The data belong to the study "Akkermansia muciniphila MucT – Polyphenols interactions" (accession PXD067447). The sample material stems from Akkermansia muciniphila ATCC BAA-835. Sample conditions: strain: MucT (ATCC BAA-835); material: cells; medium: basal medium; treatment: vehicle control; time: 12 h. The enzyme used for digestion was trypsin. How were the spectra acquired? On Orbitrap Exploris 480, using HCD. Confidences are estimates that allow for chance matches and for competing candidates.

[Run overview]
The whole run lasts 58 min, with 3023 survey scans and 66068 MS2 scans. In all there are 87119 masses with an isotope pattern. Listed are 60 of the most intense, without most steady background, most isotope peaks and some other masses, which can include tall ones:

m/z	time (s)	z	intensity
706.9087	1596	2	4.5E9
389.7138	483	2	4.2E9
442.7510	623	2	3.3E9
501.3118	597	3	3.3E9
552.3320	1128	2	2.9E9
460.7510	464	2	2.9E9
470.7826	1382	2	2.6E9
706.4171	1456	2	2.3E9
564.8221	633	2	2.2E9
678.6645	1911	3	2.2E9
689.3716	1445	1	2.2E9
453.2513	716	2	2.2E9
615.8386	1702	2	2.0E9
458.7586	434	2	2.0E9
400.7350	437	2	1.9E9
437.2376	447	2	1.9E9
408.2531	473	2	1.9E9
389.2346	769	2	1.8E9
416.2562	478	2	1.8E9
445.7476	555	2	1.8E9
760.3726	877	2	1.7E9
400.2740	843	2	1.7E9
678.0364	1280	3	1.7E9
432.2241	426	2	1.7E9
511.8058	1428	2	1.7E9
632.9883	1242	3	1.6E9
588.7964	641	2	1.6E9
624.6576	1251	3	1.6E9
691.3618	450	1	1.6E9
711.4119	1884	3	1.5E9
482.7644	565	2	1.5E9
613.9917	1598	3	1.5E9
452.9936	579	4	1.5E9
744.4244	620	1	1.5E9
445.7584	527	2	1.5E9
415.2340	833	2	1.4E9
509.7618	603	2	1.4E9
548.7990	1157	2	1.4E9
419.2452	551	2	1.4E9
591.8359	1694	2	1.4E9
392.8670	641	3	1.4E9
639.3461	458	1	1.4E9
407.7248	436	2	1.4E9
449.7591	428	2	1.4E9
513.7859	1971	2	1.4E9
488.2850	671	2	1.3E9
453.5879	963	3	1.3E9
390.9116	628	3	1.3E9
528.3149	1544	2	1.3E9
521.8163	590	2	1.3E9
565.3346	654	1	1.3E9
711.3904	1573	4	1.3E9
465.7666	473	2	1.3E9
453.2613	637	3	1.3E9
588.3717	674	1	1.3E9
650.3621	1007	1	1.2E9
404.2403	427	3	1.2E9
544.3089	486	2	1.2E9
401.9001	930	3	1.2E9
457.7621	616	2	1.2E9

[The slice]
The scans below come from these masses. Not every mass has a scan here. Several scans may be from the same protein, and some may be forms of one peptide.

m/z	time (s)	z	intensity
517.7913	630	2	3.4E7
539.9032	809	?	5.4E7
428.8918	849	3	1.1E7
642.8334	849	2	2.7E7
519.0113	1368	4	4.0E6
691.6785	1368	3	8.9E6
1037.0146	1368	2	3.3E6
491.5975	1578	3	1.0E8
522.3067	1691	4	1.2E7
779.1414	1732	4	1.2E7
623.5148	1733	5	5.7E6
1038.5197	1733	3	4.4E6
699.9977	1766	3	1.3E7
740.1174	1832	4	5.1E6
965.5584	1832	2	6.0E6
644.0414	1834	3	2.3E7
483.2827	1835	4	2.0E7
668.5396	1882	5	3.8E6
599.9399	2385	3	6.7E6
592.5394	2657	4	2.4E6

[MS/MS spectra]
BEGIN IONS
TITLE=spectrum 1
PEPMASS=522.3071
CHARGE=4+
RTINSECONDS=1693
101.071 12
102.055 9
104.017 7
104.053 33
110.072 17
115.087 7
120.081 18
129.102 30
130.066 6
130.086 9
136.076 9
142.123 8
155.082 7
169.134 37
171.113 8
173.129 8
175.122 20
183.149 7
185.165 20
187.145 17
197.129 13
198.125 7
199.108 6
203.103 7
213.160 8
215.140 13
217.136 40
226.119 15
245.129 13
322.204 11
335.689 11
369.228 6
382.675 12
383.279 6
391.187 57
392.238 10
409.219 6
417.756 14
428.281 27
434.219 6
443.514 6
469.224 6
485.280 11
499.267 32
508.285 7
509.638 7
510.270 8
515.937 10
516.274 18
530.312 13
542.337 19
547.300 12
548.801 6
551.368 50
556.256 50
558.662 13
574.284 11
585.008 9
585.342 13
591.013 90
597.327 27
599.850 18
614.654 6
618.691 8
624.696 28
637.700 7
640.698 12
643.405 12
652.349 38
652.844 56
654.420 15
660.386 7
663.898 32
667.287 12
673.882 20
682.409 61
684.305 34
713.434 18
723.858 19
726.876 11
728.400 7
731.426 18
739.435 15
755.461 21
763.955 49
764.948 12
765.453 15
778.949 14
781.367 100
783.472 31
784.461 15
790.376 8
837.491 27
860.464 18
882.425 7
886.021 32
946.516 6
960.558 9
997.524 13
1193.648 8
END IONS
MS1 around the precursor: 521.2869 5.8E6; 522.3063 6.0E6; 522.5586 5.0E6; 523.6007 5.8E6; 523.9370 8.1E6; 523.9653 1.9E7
Suggested sequence: ITTPFTVKDIDVLPSKRR 0.99
From: Lipoprotein (Amuc_1486, B2UL35)
Identified fragments:
mz,ion
175.122,y1
643.405,y5
322.204,y5^2
428.281,y7^2
542.337,y9^2
599.850,y10^2
663.898,y11^2
713.434,y12^2
763.955,y13^2
509.638,y13^3
837.491,y14^2
558.662,y14^3
886.021,y15^2
591.013,y15^3
443.514,y15^4
624.696,y16^3
215.140,b2
197.129,b2-H2O
187.145,a2
120.081,immonium F

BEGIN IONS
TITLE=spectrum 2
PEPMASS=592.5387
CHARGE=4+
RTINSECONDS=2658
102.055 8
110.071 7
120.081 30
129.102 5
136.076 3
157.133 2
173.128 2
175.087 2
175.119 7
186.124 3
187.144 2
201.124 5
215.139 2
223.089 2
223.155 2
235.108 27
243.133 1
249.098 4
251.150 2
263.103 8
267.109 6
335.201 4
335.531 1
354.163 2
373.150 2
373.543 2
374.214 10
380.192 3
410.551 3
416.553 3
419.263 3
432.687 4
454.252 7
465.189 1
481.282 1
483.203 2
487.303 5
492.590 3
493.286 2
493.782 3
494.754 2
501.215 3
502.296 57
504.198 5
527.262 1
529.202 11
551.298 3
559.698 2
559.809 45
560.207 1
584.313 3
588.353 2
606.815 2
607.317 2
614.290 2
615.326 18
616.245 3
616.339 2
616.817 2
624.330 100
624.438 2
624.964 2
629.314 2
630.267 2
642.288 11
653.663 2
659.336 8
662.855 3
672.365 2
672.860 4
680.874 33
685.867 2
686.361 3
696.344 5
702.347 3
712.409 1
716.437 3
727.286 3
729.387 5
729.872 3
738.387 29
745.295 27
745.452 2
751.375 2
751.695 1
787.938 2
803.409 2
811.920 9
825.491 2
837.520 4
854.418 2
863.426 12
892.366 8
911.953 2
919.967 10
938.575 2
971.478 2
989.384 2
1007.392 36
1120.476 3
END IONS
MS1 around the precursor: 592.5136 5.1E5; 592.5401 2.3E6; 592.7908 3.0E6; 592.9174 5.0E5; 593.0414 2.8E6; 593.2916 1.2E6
Suggested sequence: DFEHLCFDIEDMRKTLAQR 0.99
From: Lipoprotein (Amuc_1486, B2UL35)
Identified fragments:
mz,ion
175.119,y1
374.214,y3
487.303,y4
588.353,y5
716.437,y6
502.296,y8^2
335.201,y8^3
559.809,y9^2
373.543,y9^3
624.330,y10^2
416.553,y10^3
680.874,y11^2
454.252,y11^3
738.387,y12^2
492.590,y12^3
811.920,y13^2
863.426,y14^2
919.967,y15^2
659.336,y16^3
494.754,y16^4
702.347,y17^3
751.375,y18^3
263.103,b2
529.202,b4
642.288,b5
745.295,b6
373.150,b6^2
892.366,b7
1007.392,b8
504.198,b8^2
1120.476,b9
493.286,y8-H2O^2
493.782,y8-NH3^2
551.298,y9-NH3^2
615.326,y10-H2O^2
672.365,y11-NH3^2
729.387,y12-H2O^2
729.872,y12-NH3^2
803.409,y13-NH3^2
854.418,y14-H2O^2
727.286,b6-H2O
989.384,b8-H2O
235.108,a2
614.290,a5
187.144,TL-CO internal
215.139,TL internal
223.155,HL-CO internal
243.133,IE internal
249.098,EH-H2O internal
251.150,HL internal
267.109,EH internal
380.192,EHL internal
483.203,EHLC internal
527.262,FEHL internal
102.055,immonium E
110.071,immonium H
120.081,immonium F
672.860,y11-NH3^2+i

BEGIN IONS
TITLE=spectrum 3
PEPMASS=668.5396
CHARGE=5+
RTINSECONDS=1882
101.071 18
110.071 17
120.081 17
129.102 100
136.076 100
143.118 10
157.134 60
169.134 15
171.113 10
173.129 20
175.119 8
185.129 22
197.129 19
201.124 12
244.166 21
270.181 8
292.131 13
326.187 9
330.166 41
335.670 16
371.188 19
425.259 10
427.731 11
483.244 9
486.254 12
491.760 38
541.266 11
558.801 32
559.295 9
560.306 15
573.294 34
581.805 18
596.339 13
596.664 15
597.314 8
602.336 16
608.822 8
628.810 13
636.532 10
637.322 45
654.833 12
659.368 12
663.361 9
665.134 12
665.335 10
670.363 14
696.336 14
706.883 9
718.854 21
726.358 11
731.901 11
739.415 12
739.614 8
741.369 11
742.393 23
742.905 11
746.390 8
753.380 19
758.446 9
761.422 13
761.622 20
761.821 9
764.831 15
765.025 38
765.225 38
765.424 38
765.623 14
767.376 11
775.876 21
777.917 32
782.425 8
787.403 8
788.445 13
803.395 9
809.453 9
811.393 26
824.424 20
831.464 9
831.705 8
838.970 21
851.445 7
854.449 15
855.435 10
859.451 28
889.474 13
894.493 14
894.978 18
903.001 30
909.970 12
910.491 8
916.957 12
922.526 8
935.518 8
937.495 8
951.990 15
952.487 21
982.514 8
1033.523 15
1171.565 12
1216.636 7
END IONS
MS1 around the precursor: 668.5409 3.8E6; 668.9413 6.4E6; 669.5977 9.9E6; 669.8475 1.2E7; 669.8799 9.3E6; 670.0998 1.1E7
Suggested sequence: KQEFHALQYQYNAYAAKLAEFKQTHPVD 0.99
From: Lipoprotein (Amuc_1486, B2UL35)
Identified fragments:
mz,ion
330.166,y3
696.336,y6
824.424,y7
486.254,y8^2
706.883,y12^2
742.393,y13^2
777.917,y14^2
859.451,y15^2
894.978,y16^2
951.990,y17^2
1033.523,y18^2
335.670,b5^2
741.369,b6
371.188,b6^2
854.449,b7
427.731,b7^2
982.514,b8
491.760,b8^2
573.294,b9^2
637.322,b10^2
718.854,b11^2
775.876,b12^2
811.393,b13^2
541.266,b13^3
120.081,b2-H2O^2
483.244,b8-NH3^2
628.810,b10-NH3^2
665.134,precursor-NH3^5
101.071,immonium Q
110.071,immonium H
136.076,immonium Y
665.335,precursor-NH3^5+i
952.487,y17^2+i

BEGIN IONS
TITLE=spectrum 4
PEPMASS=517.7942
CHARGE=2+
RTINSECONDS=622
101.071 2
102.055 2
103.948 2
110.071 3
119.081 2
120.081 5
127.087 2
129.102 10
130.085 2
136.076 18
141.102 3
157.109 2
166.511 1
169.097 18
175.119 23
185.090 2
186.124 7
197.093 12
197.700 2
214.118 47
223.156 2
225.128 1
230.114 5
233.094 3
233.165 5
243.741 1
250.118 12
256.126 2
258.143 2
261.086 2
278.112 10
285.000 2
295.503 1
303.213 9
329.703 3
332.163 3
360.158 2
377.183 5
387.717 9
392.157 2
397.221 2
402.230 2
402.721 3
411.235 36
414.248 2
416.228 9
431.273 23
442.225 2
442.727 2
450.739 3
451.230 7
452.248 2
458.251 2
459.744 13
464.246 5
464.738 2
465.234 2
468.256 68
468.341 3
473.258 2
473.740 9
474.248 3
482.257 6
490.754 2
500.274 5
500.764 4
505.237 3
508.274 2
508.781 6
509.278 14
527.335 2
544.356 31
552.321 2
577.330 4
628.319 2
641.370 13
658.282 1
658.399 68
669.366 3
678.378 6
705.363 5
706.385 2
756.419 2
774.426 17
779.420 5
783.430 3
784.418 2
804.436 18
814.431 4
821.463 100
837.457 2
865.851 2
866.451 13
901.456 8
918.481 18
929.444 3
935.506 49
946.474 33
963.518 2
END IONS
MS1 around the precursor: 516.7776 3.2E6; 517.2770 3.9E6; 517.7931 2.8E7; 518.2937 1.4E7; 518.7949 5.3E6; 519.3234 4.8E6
Suggested sequence: VNYNLQKR 0.99
From: Lipoprotein (Amuc_1486, B2UL35)
Identified fragments:
mz,ion
175.119,y1
303.213,y2
431.273,y3
544.356,y4
658.399,y5
329.703,y5^2
821.463,y6
411.235,y6^2
935.506,y7
468.256,y7^2
214.118,b2
377.183,b3
157.109,y1-H2O
414.248,y3-NH3
527.335,y4-NH3
641.370,y5-NH3
804.436,y6-NH3
402.721,y6-NH3^2
918.481,y7-NH3
459.744,y7-NH3^2
197.093,b2-NH3
360.158,b3-NH3
186.124,a2
508.781,precursor-H2O^2
509.278,precursor-NH3^2
250.118,NY-CO internal
278.112,NY internal
392.157,NYN internal
505.237,NYNL internal
101.071,immonium Q
136.076,immonium Y
Looks chimeric with: APSTTITTSR (2+, m/z 517.78): b2 169.097, y4 464.246, y5 577.330, y6 678.378, y7 779.420

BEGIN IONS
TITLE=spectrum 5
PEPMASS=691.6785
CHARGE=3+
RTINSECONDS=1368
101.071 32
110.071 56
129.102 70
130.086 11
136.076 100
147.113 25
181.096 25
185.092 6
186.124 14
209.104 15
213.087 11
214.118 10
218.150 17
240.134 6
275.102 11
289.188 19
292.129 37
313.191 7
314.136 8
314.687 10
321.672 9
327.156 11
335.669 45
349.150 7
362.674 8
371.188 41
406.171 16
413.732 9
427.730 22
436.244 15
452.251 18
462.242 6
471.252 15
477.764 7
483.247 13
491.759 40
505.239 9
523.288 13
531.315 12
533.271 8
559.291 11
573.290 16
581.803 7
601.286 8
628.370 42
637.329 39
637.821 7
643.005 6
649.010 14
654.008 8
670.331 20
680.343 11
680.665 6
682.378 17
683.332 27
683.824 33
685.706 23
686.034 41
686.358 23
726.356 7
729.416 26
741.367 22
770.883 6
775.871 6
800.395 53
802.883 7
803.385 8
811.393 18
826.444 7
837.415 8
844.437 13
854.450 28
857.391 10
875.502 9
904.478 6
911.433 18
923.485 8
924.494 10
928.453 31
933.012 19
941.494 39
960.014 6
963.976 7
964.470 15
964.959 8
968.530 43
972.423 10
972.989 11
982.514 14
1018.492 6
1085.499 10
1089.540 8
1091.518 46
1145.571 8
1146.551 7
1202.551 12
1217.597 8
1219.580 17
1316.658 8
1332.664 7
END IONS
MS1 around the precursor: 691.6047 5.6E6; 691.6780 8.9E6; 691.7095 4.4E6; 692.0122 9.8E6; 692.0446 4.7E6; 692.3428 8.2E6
Against scan 3, this peptide measures about 1265.65 Da lighter. Recurring here: that scan's b6^2, b7, b7^2, b8, b8^2, b9^2, b12^2 and b13^2.
Suggested sequence: KQEFHALQYQYNAYAAK 0.99
From: Lipoprotein (Amuc_1486, B2UL35)
Identified fragments:
mz,ion
147.113,y1
218.150,y2
289.188,y3
452.251,y4
523.288,y5
637.329,y6
800.395,y7
928.453,y8
1091.518,y9
1219.580,y10
1332.664,y11
770.883,y13^2
533.271,b4
670.331,b5
335.669,b5^2
741.367,b6
371.188,b6^2
854.450,b7
427.730,b7^2
982.514,b8
491.759,b8^2
1145.571,b9
573.290,b9^2
775.871,b12^2
811.393,b13^2
129.102,y1-H2O
130.086,y1-NH3
911.433,y8-NH3
1202.551,y10-NH3
240.134,b2-NH3
185.092,b3-NH3^2
327.156,b5-NH3^2
362.674,b6-NH3^2
483.247,b8-NH3^2
802.883,b13-NH3^2
209.104,HA internal
349.150,YNA internal
101.071,immonium Q
110.071,immonium H
136.076,immonium Y
803.385,b13-NH3^2+i
Looks chimeric with: YQNVVADTKMRDSIAQPDTPPSSIK (4+, m/z 691.10): b2 292.129, b3 406.171, b4 505.239, y5 531.315, y6 628.370, y7 729.416, y8 844.437, y9 941.494

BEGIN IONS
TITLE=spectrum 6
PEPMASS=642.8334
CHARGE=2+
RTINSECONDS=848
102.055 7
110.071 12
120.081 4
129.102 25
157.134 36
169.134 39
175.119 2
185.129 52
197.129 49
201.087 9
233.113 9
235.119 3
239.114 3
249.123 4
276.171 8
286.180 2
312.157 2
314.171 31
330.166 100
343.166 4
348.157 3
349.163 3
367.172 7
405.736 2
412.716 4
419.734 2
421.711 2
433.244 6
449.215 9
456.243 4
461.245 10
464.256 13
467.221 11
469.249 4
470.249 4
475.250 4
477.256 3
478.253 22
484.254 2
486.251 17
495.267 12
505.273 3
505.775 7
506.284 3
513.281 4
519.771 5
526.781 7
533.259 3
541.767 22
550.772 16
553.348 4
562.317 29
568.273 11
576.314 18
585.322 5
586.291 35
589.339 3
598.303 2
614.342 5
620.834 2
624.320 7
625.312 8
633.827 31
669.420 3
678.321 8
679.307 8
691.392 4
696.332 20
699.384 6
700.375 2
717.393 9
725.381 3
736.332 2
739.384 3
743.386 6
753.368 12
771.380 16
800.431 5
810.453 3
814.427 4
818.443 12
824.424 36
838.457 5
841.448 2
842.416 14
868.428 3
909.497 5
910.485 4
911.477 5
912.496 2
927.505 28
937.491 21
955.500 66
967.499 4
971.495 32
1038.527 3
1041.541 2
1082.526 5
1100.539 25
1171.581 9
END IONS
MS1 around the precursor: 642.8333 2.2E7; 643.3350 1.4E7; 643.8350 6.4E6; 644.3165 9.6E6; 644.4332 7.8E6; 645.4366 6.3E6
Relative to scan 3, this peptide measures about 2054.01 Da lighter. Recurring here: that scan's y3, y6, y7 and y8^2.
Suggested sequence: LAEFKQTHPVD 0.99
From: Lipoprotein (Amuc_1486, B2UL35)
Identified fragments:
mz,ion
233.113,y2
330.166,y3
467.221,y4
568.273,y5
696.332,y6
824.424,y7
412.716,y7^2
971.495,y8
486.251,y8^2
1100.539,y9
550.772,y9^2
1171.581,y10
586.291,y10^2
185.129,b2
314.171,b3
589.339,b5
717.393,b6
818.443,b7
955.500,b8
478.253,b8^2
526.781,b9^2
576.314,b10^2
312.157,y3-H2O
449.215,y4-H2O
678.321,y6-H2O
679.307,y6-NH3
1082.526,y9-H2O
541.767,y9-H2O^2
699.384,b6-H2O
800.431,b7-H2O
937.491,b8-H2O
469.249,b8-H2O^2
157.134,a2
286.180,a3
927.505,a8
633.827,precursor-H2O^2
169.134,PV-CO internal
197.129,PV internal
201.087,AE internal
235.119,HP internal
239.114,TH internal
276.171,FK internal
348.157,AEF internal
349.163,QTH-H2O internal
367.172,QTH internal
495.267,KQTH internal
505.273,FKQT internal
102.055,immonium E
110.071,immonium H
120.081,immonium F

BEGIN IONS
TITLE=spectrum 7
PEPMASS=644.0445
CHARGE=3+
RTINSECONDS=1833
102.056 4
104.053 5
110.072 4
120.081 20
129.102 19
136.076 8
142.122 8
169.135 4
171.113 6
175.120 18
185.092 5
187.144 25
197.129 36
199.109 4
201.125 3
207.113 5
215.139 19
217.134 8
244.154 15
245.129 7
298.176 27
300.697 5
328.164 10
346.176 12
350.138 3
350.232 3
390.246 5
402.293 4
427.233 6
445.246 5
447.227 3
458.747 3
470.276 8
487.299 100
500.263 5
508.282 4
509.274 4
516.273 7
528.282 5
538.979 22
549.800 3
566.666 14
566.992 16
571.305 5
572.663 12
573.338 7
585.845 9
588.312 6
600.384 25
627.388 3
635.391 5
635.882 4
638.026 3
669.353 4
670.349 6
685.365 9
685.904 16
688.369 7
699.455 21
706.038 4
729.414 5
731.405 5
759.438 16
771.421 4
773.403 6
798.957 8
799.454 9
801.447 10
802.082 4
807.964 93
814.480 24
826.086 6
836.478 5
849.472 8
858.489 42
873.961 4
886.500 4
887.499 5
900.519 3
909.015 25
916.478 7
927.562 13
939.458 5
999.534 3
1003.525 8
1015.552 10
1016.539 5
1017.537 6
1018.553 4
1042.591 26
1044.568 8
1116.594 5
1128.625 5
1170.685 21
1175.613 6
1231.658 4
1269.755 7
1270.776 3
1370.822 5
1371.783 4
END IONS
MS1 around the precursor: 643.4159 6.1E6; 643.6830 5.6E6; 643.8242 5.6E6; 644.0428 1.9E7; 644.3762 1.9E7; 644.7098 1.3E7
Relative to scan 1, the neutral mass is about 156.09 Da lighter. Recurring here: scan 1's b2 and y1. Moved by the same mass, divided by the ion's charge: scan 1's y5^2 to 244.154 (y4^2 here), y7^2 to 350.232 (y6^2 here), y11^2 to 585.845 (y10^2 here), y13^2 to 685.904 (y12^2 here), y14^2 to 759.438 (y13^2 here).
Suggested sequence: ITTPFTVKDIDVLPSKR 0.90
From: Lipoprotein (Amuc_1486, B2UL35)
Identified fragments:
mz,ion
175.120,y1
390.246,y3
487.299,y4
244.154,y4^2
600.384,y5
300.697,y5^2
699.455,y6
350.232,y6^2
814.480,y7
927.562,y8
1042.591,y9
1170.685,y10
585.845,y10^2
1269.755,y11
685.904,y12^2
759.438,y13^2
807.964,y14^2
538.979,y14^3
858.489,y15^2
572.663,y15^3
909.015,y16^2
215.139,b2
1231.658,b11
470.276,y4-NH3
798.957,y14-H2O^2
799.454,y14-NH3^2
197.129,b2-H2O
298.176,b3-H2O
187.144,a2
171.113,TP-CO internal
185.092,PS internal
199.109,TP internal
201.125,TV internal
217.134,PF-CO internal
245.129,PF internal
328.164,TPF-H2O internal
346.176,TPF internal
445.246,PFTV internal
447.227,TTPF internal
573.338,PFTVK internal
688.369,PFTVKD internal
120.081,immonium F

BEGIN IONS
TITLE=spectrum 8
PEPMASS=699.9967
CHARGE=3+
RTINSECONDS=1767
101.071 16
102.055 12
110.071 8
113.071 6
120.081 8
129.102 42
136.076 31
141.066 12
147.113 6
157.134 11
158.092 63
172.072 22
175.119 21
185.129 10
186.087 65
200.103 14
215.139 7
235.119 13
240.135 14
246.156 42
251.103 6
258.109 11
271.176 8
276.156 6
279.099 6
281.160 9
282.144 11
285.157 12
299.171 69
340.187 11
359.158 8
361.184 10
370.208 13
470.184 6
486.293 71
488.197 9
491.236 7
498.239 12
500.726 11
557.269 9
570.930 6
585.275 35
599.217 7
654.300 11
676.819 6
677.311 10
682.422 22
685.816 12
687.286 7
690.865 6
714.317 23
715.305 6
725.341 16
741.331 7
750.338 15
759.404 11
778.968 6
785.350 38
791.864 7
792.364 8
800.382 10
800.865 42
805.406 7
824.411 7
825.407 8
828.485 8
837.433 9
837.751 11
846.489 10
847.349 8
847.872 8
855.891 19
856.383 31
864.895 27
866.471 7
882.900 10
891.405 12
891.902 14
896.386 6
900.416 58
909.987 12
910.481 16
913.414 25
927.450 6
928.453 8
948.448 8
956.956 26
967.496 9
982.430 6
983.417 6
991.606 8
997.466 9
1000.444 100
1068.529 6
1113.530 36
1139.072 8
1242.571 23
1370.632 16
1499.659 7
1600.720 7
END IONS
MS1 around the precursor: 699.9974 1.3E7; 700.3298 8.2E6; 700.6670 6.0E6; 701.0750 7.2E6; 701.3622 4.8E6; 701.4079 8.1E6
Suggested sequence: NALAQTEQEISQAESHDAR 0.99
From: Lipoprotein (Amuc_1486, B2UL35)
Identified fragments:
mz,ion
175.119,y1
246.156,y2
361.184,y3
498.239,y4
585.275,y5
714.317,y6
785.350,y7
913.414,y8
1000.444,y9
500.726,y9^2
1113.530,y10
557.269,y10^2
1242.571,y11
1370.632,y12
685.816,y12^2
750.338,y13^2
800.865,y14^2
864.895,y15^2
900.416,y16^2
956.956,y17^2
186.087,b2
299.171,b3
370.208,b4
896.386,y8-NH3
982.430,y9-H2O
983.417,y9-NH3
676.819,y12-H2O^2
677.311,y12-NH3^2
741.331,y13-H2O^2
791.864,y14-H2O^2
855.891,y15-H2O^2
856.383,y15-NH3^2
891.405,y16-H2O^2
891.902,y16-NH3^2
948.448,y17-NH3^2
281.160,b3-H2O
282.144,b3-NH3
158.092,a2
271.176,a3
157.134,AL-CO internal
185.129,AL internal
200.103,AQ internal
258.109,EQ internal
359.158,QTE internal
488.197,TEQE internal
101.071,immonium Q
102.055,immonium E
110.071,immonium H
792.364,y14-H2O^2+i

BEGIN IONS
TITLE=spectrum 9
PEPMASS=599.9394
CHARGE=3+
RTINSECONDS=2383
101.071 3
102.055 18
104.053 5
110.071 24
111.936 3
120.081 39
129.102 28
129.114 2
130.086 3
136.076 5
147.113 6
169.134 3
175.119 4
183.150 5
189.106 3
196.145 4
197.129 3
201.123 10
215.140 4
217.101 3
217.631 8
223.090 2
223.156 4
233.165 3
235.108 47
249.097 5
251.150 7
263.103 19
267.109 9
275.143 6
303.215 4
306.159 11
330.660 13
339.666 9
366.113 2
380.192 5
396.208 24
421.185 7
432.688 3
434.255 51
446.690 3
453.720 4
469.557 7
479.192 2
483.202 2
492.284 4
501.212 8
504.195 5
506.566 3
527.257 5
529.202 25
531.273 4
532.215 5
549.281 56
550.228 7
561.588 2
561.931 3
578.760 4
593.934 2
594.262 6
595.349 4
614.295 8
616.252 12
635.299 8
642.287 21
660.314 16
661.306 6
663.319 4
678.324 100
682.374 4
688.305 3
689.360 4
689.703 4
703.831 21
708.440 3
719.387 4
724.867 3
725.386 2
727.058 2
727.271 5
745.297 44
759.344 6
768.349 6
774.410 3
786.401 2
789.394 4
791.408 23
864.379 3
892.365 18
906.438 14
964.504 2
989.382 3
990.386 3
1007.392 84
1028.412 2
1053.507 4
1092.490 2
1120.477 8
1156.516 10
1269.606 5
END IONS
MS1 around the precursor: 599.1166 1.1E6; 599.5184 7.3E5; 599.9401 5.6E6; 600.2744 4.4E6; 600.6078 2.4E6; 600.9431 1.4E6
Relative to scan 2, this peptide measures about 569.33 Da lighter. The peaks in common include scan 2's b2, b4, b5, b6, b7, b8, b8^2 and b9. Moved by the same mass, divided by the ion's charge: that scan's y6 to 147.113 (y1 here), y8^2 to 217.631 (y3^2 here), y9^2 to 275.143 (y4^2 here), y10^2 to 339.666 (y5^2 here), y11^2 to 396.208 (y6^2 here).
Suggested sequence: DFEHLCFDIEDMRK 0.99
From: Lipoprotein (Amuc_1486, B2UL35)
Identified fragments:
mz,ion
147.113,y1
303.215,y2
434.255,y3
217.631,y3^2
549.281,y4
275.143,y4^2
678.324,y5
339.666,y5^2
791.408,y6
396.208,y6^2
906.438,y7
453.720,y7^2
1053.507,y8
527.257,y8^2
1156.516,y9
578.760,y9^2
1269.606,y10
635.299,y10^2
703.831,y11^2
469.557,y11^3
768.349,y12^2
263.103,b2
529.202,b4
642.287,b5
745.297,b6
892.365,b7
446.690,b7^2
1007.392,b8
504.195,b8^2
1120.477,b9
129.102,y1-H2O
130.086,y1-NH3
531.273,y4-H2O
660.314,y5-H2O
330.660,y5-H2O^2
759.344,y12-H2O^2
989.382,b8-H2O
616.252,b10-H2O^2
235.108,a2
501.212,a4
614.295,a5
593.934,precursor-H2O^3
594.262,precursor-NH3^3
189.106,LC-CO internal
217.101,LC internal
223.156,HL-CO internal
249.097,EH-H2O internal
251.150,HL internal
267.109,EH internal
366.113,CFD internal
380.192,EHL internal
479.192,LCFD internal
483.202,EHLC internal
532.215,EDMR internal
102.055,immonium E
104.053,immonium M
110.071,immonium H
120.081,immonium F
129.114,immonium R

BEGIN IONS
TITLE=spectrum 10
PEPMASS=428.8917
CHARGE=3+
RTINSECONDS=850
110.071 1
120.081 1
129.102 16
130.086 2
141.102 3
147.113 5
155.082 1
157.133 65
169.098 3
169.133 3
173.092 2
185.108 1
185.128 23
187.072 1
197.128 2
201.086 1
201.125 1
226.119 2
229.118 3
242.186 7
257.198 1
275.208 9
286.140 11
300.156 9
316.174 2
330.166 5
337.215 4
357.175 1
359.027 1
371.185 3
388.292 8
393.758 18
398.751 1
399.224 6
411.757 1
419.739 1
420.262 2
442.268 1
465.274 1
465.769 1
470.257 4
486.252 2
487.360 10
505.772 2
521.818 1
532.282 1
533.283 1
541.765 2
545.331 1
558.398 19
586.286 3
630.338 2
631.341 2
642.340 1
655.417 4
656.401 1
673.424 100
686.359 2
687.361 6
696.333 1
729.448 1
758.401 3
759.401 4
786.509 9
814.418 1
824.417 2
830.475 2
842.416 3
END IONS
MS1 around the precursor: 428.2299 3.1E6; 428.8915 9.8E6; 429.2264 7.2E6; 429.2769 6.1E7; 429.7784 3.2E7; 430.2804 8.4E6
The same neutral mass as scan 6, in a different charge state and at about the same time. The peaks in common include scan 6's b2, y3, y6, y8^2 and y10^2.
Suggested sequence: LAEFKQTHPVD 0.99
From: Lipoprotein (Amuc_1486, B2UL35)
Identified fragments:
mz,ion
330.166,y3
696.333,y6
486.252,y8^2
586.286,y10^2
185.128,b2
541.765,y9-H2O^2
157.133,a2
110.071,immonium H
120.081,immonium F
Looks chimeric with: ALDAVLKK (2+, m/z 429.28): y1 147.113, y2 275.208, b3 300.156, y3 388.292, y4 487.360, y5 558.398, y6 673.424, y7 786.509

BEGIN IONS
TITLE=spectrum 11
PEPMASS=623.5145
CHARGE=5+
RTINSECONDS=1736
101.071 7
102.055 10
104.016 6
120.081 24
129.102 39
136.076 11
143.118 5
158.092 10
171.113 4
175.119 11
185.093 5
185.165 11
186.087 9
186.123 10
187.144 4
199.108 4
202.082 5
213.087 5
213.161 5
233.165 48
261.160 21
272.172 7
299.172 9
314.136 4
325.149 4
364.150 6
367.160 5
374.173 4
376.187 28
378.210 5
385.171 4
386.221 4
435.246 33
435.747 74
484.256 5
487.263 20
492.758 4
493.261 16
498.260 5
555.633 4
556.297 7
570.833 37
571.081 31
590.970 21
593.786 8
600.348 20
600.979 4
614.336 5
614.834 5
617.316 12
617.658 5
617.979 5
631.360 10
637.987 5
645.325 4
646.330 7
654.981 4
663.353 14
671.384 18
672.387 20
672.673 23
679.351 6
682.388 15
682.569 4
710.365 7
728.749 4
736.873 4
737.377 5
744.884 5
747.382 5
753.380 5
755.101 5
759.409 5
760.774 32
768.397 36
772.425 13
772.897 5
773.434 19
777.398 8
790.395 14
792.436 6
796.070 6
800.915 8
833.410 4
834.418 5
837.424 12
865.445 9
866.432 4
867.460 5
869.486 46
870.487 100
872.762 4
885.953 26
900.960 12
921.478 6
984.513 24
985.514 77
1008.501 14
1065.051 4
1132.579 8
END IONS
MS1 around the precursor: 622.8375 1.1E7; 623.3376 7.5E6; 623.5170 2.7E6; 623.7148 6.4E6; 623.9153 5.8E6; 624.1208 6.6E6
Compared with scan 8, this peptide measures about 1015.57 Da heavier. Recurring here: that scan's b2, b3 and y1. Shifted by that mass, divided by the ion's charge: that scan's y9^2 to 1008.501 (y17^2 here), y10^2 to 1065.051 (y18^2 here).
Suggested sequence: NALAQTEQEISQAESHDARVNYNLQKR 0.90
From: Lipoprotein (Amuc_1486, B2UL35)
Identified fragments:
mz,ion
175.119,y1
631.360,y10^2
800.915,y13^2
865.445,y14^2
900.960,y15^2
600.979,y15^3
1008.501,y17^2
672.673,y17^3
1065.051,y18^2
710.365,y18^3
753.380,y19^3
796.070,y20^3
872.762,y22^3
186.087,b2
299.172,b3
498.260,b5
158.092,a2
101.071,immonium Q
102.055,immonium E
136.076,immonium Y
Looks chimeric with: LFDPTAITNPR (2+, m/z 622.84): b2 261.160, y2 272.172, b3 376.187, y4 487.263, y5 600.348, b6 645.325, y6 671.384, y8 869.486, y9 984.513

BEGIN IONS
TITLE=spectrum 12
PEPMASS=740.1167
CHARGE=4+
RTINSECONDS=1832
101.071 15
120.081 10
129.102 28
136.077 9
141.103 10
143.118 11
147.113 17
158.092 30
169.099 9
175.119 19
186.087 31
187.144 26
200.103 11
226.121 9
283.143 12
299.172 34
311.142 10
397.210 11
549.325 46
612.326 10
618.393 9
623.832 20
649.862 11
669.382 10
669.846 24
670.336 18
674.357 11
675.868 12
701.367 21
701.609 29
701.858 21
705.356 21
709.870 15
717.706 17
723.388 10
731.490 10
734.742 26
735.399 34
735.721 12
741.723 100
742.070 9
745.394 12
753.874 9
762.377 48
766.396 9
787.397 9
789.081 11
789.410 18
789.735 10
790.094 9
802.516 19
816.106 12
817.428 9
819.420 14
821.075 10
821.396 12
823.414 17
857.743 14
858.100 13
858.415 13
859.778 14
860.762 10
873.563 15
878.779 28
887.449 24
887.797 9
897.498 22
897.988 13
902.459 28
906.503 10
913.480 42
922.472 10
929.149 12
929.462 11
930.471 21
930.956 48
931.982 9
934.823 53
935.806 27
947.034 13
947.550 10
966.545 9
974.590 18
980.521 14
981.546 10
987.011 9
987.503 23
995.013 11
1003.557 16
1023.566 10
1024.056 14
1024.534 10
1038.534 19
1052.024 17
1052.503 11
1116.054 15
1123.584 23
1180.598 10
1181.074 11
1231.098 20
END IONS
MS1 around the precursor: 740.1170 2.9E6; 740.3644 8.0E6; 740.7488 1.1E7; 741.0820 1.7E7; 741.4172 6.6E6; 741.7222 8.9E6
Relative to scan 11, this peptide measures about 156.10 Da lighter. The peaks in common include that scan's b2 and b3. Moved by the same mass, divided by the ion's charge: that scan's y14^2 to 787.397 (y13^2 here), y17^2 to 930.471 (y16^2 here), y18^2 to 987.011 (y17^2 here).
Suggested sequence: NALAQTEQEISQAESHDARVNYNLQK 0.60
From: Lipoprotein (Amuc_1486, B2UL35), if the peptide is right
Identified fragments:
mz,ion
147.113,y1
787.397,y13^2
930.471,y16^2
987.011,y17^2
186.087,b2
299.172,b3
129.102,y1-H2O
762.377,y6-NH3
670.336,y11-H2O^2
158.092,a2
101.071,immonium Q
136.077,immonium Y

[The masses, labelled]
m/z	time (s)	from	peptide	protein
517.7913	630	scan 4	VNYNLQKR	Lipoprotein (B2UL35)
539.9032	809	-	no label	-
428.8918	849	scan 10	LAEFKQTHPVD	Lipoprotein (B2UL35)
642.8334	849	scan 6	LAEFKQTHPVD	Lipoprotein (B2UL35)
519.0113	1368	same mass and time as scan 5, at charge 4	KQEFHALQYQYNAYAAK	Lipoprotein (B2UL35)
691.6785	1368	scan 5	KQEFHALQYQYNAYAAK	Lipoprotein (B2UL35)
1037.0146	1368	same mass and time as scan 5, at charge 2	KQEFHALQYQYNAYAAK	Lipoprotein (B2UL35)
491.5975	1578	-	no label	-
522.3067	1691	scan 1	ITTPFTVKDIDVLPSKRR	Lipoprotein (B2UL35)
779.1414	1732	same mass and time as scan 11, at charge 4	NALAQTEQEISQAESHDARVNYNLQKR	Lipoprotein (B2UL35)
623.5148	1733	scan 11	NALAQTEQEISQAESHDARVNYNLQKR	Lipoprotein (B2UL35)
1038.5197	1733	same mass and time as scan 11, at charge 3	NALAQTEQEISQAESHDARVNYNLQKR	Lipoprotein (B2UL35)
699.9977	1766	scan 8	NALAQTEQEISQAESHDAR	Lipoprotein (B2UL35)
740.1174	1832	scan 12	NALAQTEQEISQAESHDARVNYNLQK (uncertain)	Lipoprotein (B2UL35), if the peptide is right
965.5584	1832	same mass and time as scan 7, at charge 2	ITTPFTVKDIDVLPSKR	Lipoprotein (B2UL35)
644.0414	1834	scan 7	ITTPFTVKDIDVLPSKR	Lipoprotein (B2UL35)
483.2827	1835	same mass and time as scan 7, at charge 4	ITTPFTVKDIDVLPSKR	Lipoprotein (B2UL35)
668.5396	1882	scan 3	KQEFHALQYQYNAYAAKLAEFKQTHPVD	Lipoprotein (B2UL35)
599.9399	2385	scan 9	DFEHLCFDIEDMRK	Lipoprotein (B2UL35)
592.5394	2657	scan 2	DFEHLCFDIEDMRKTLAQR	Lipoprotein (B2UL35)

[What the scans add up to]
- Scans 1, 2, 3, 4, 5, 6, 7, 8, 9, 10 and 11: 10 peptides of Lipoprotein (Amuc_1486, B2UL35). These scans cover residues 56-82 and 89-153 of its 153 residues. Scan 12 may belong here too.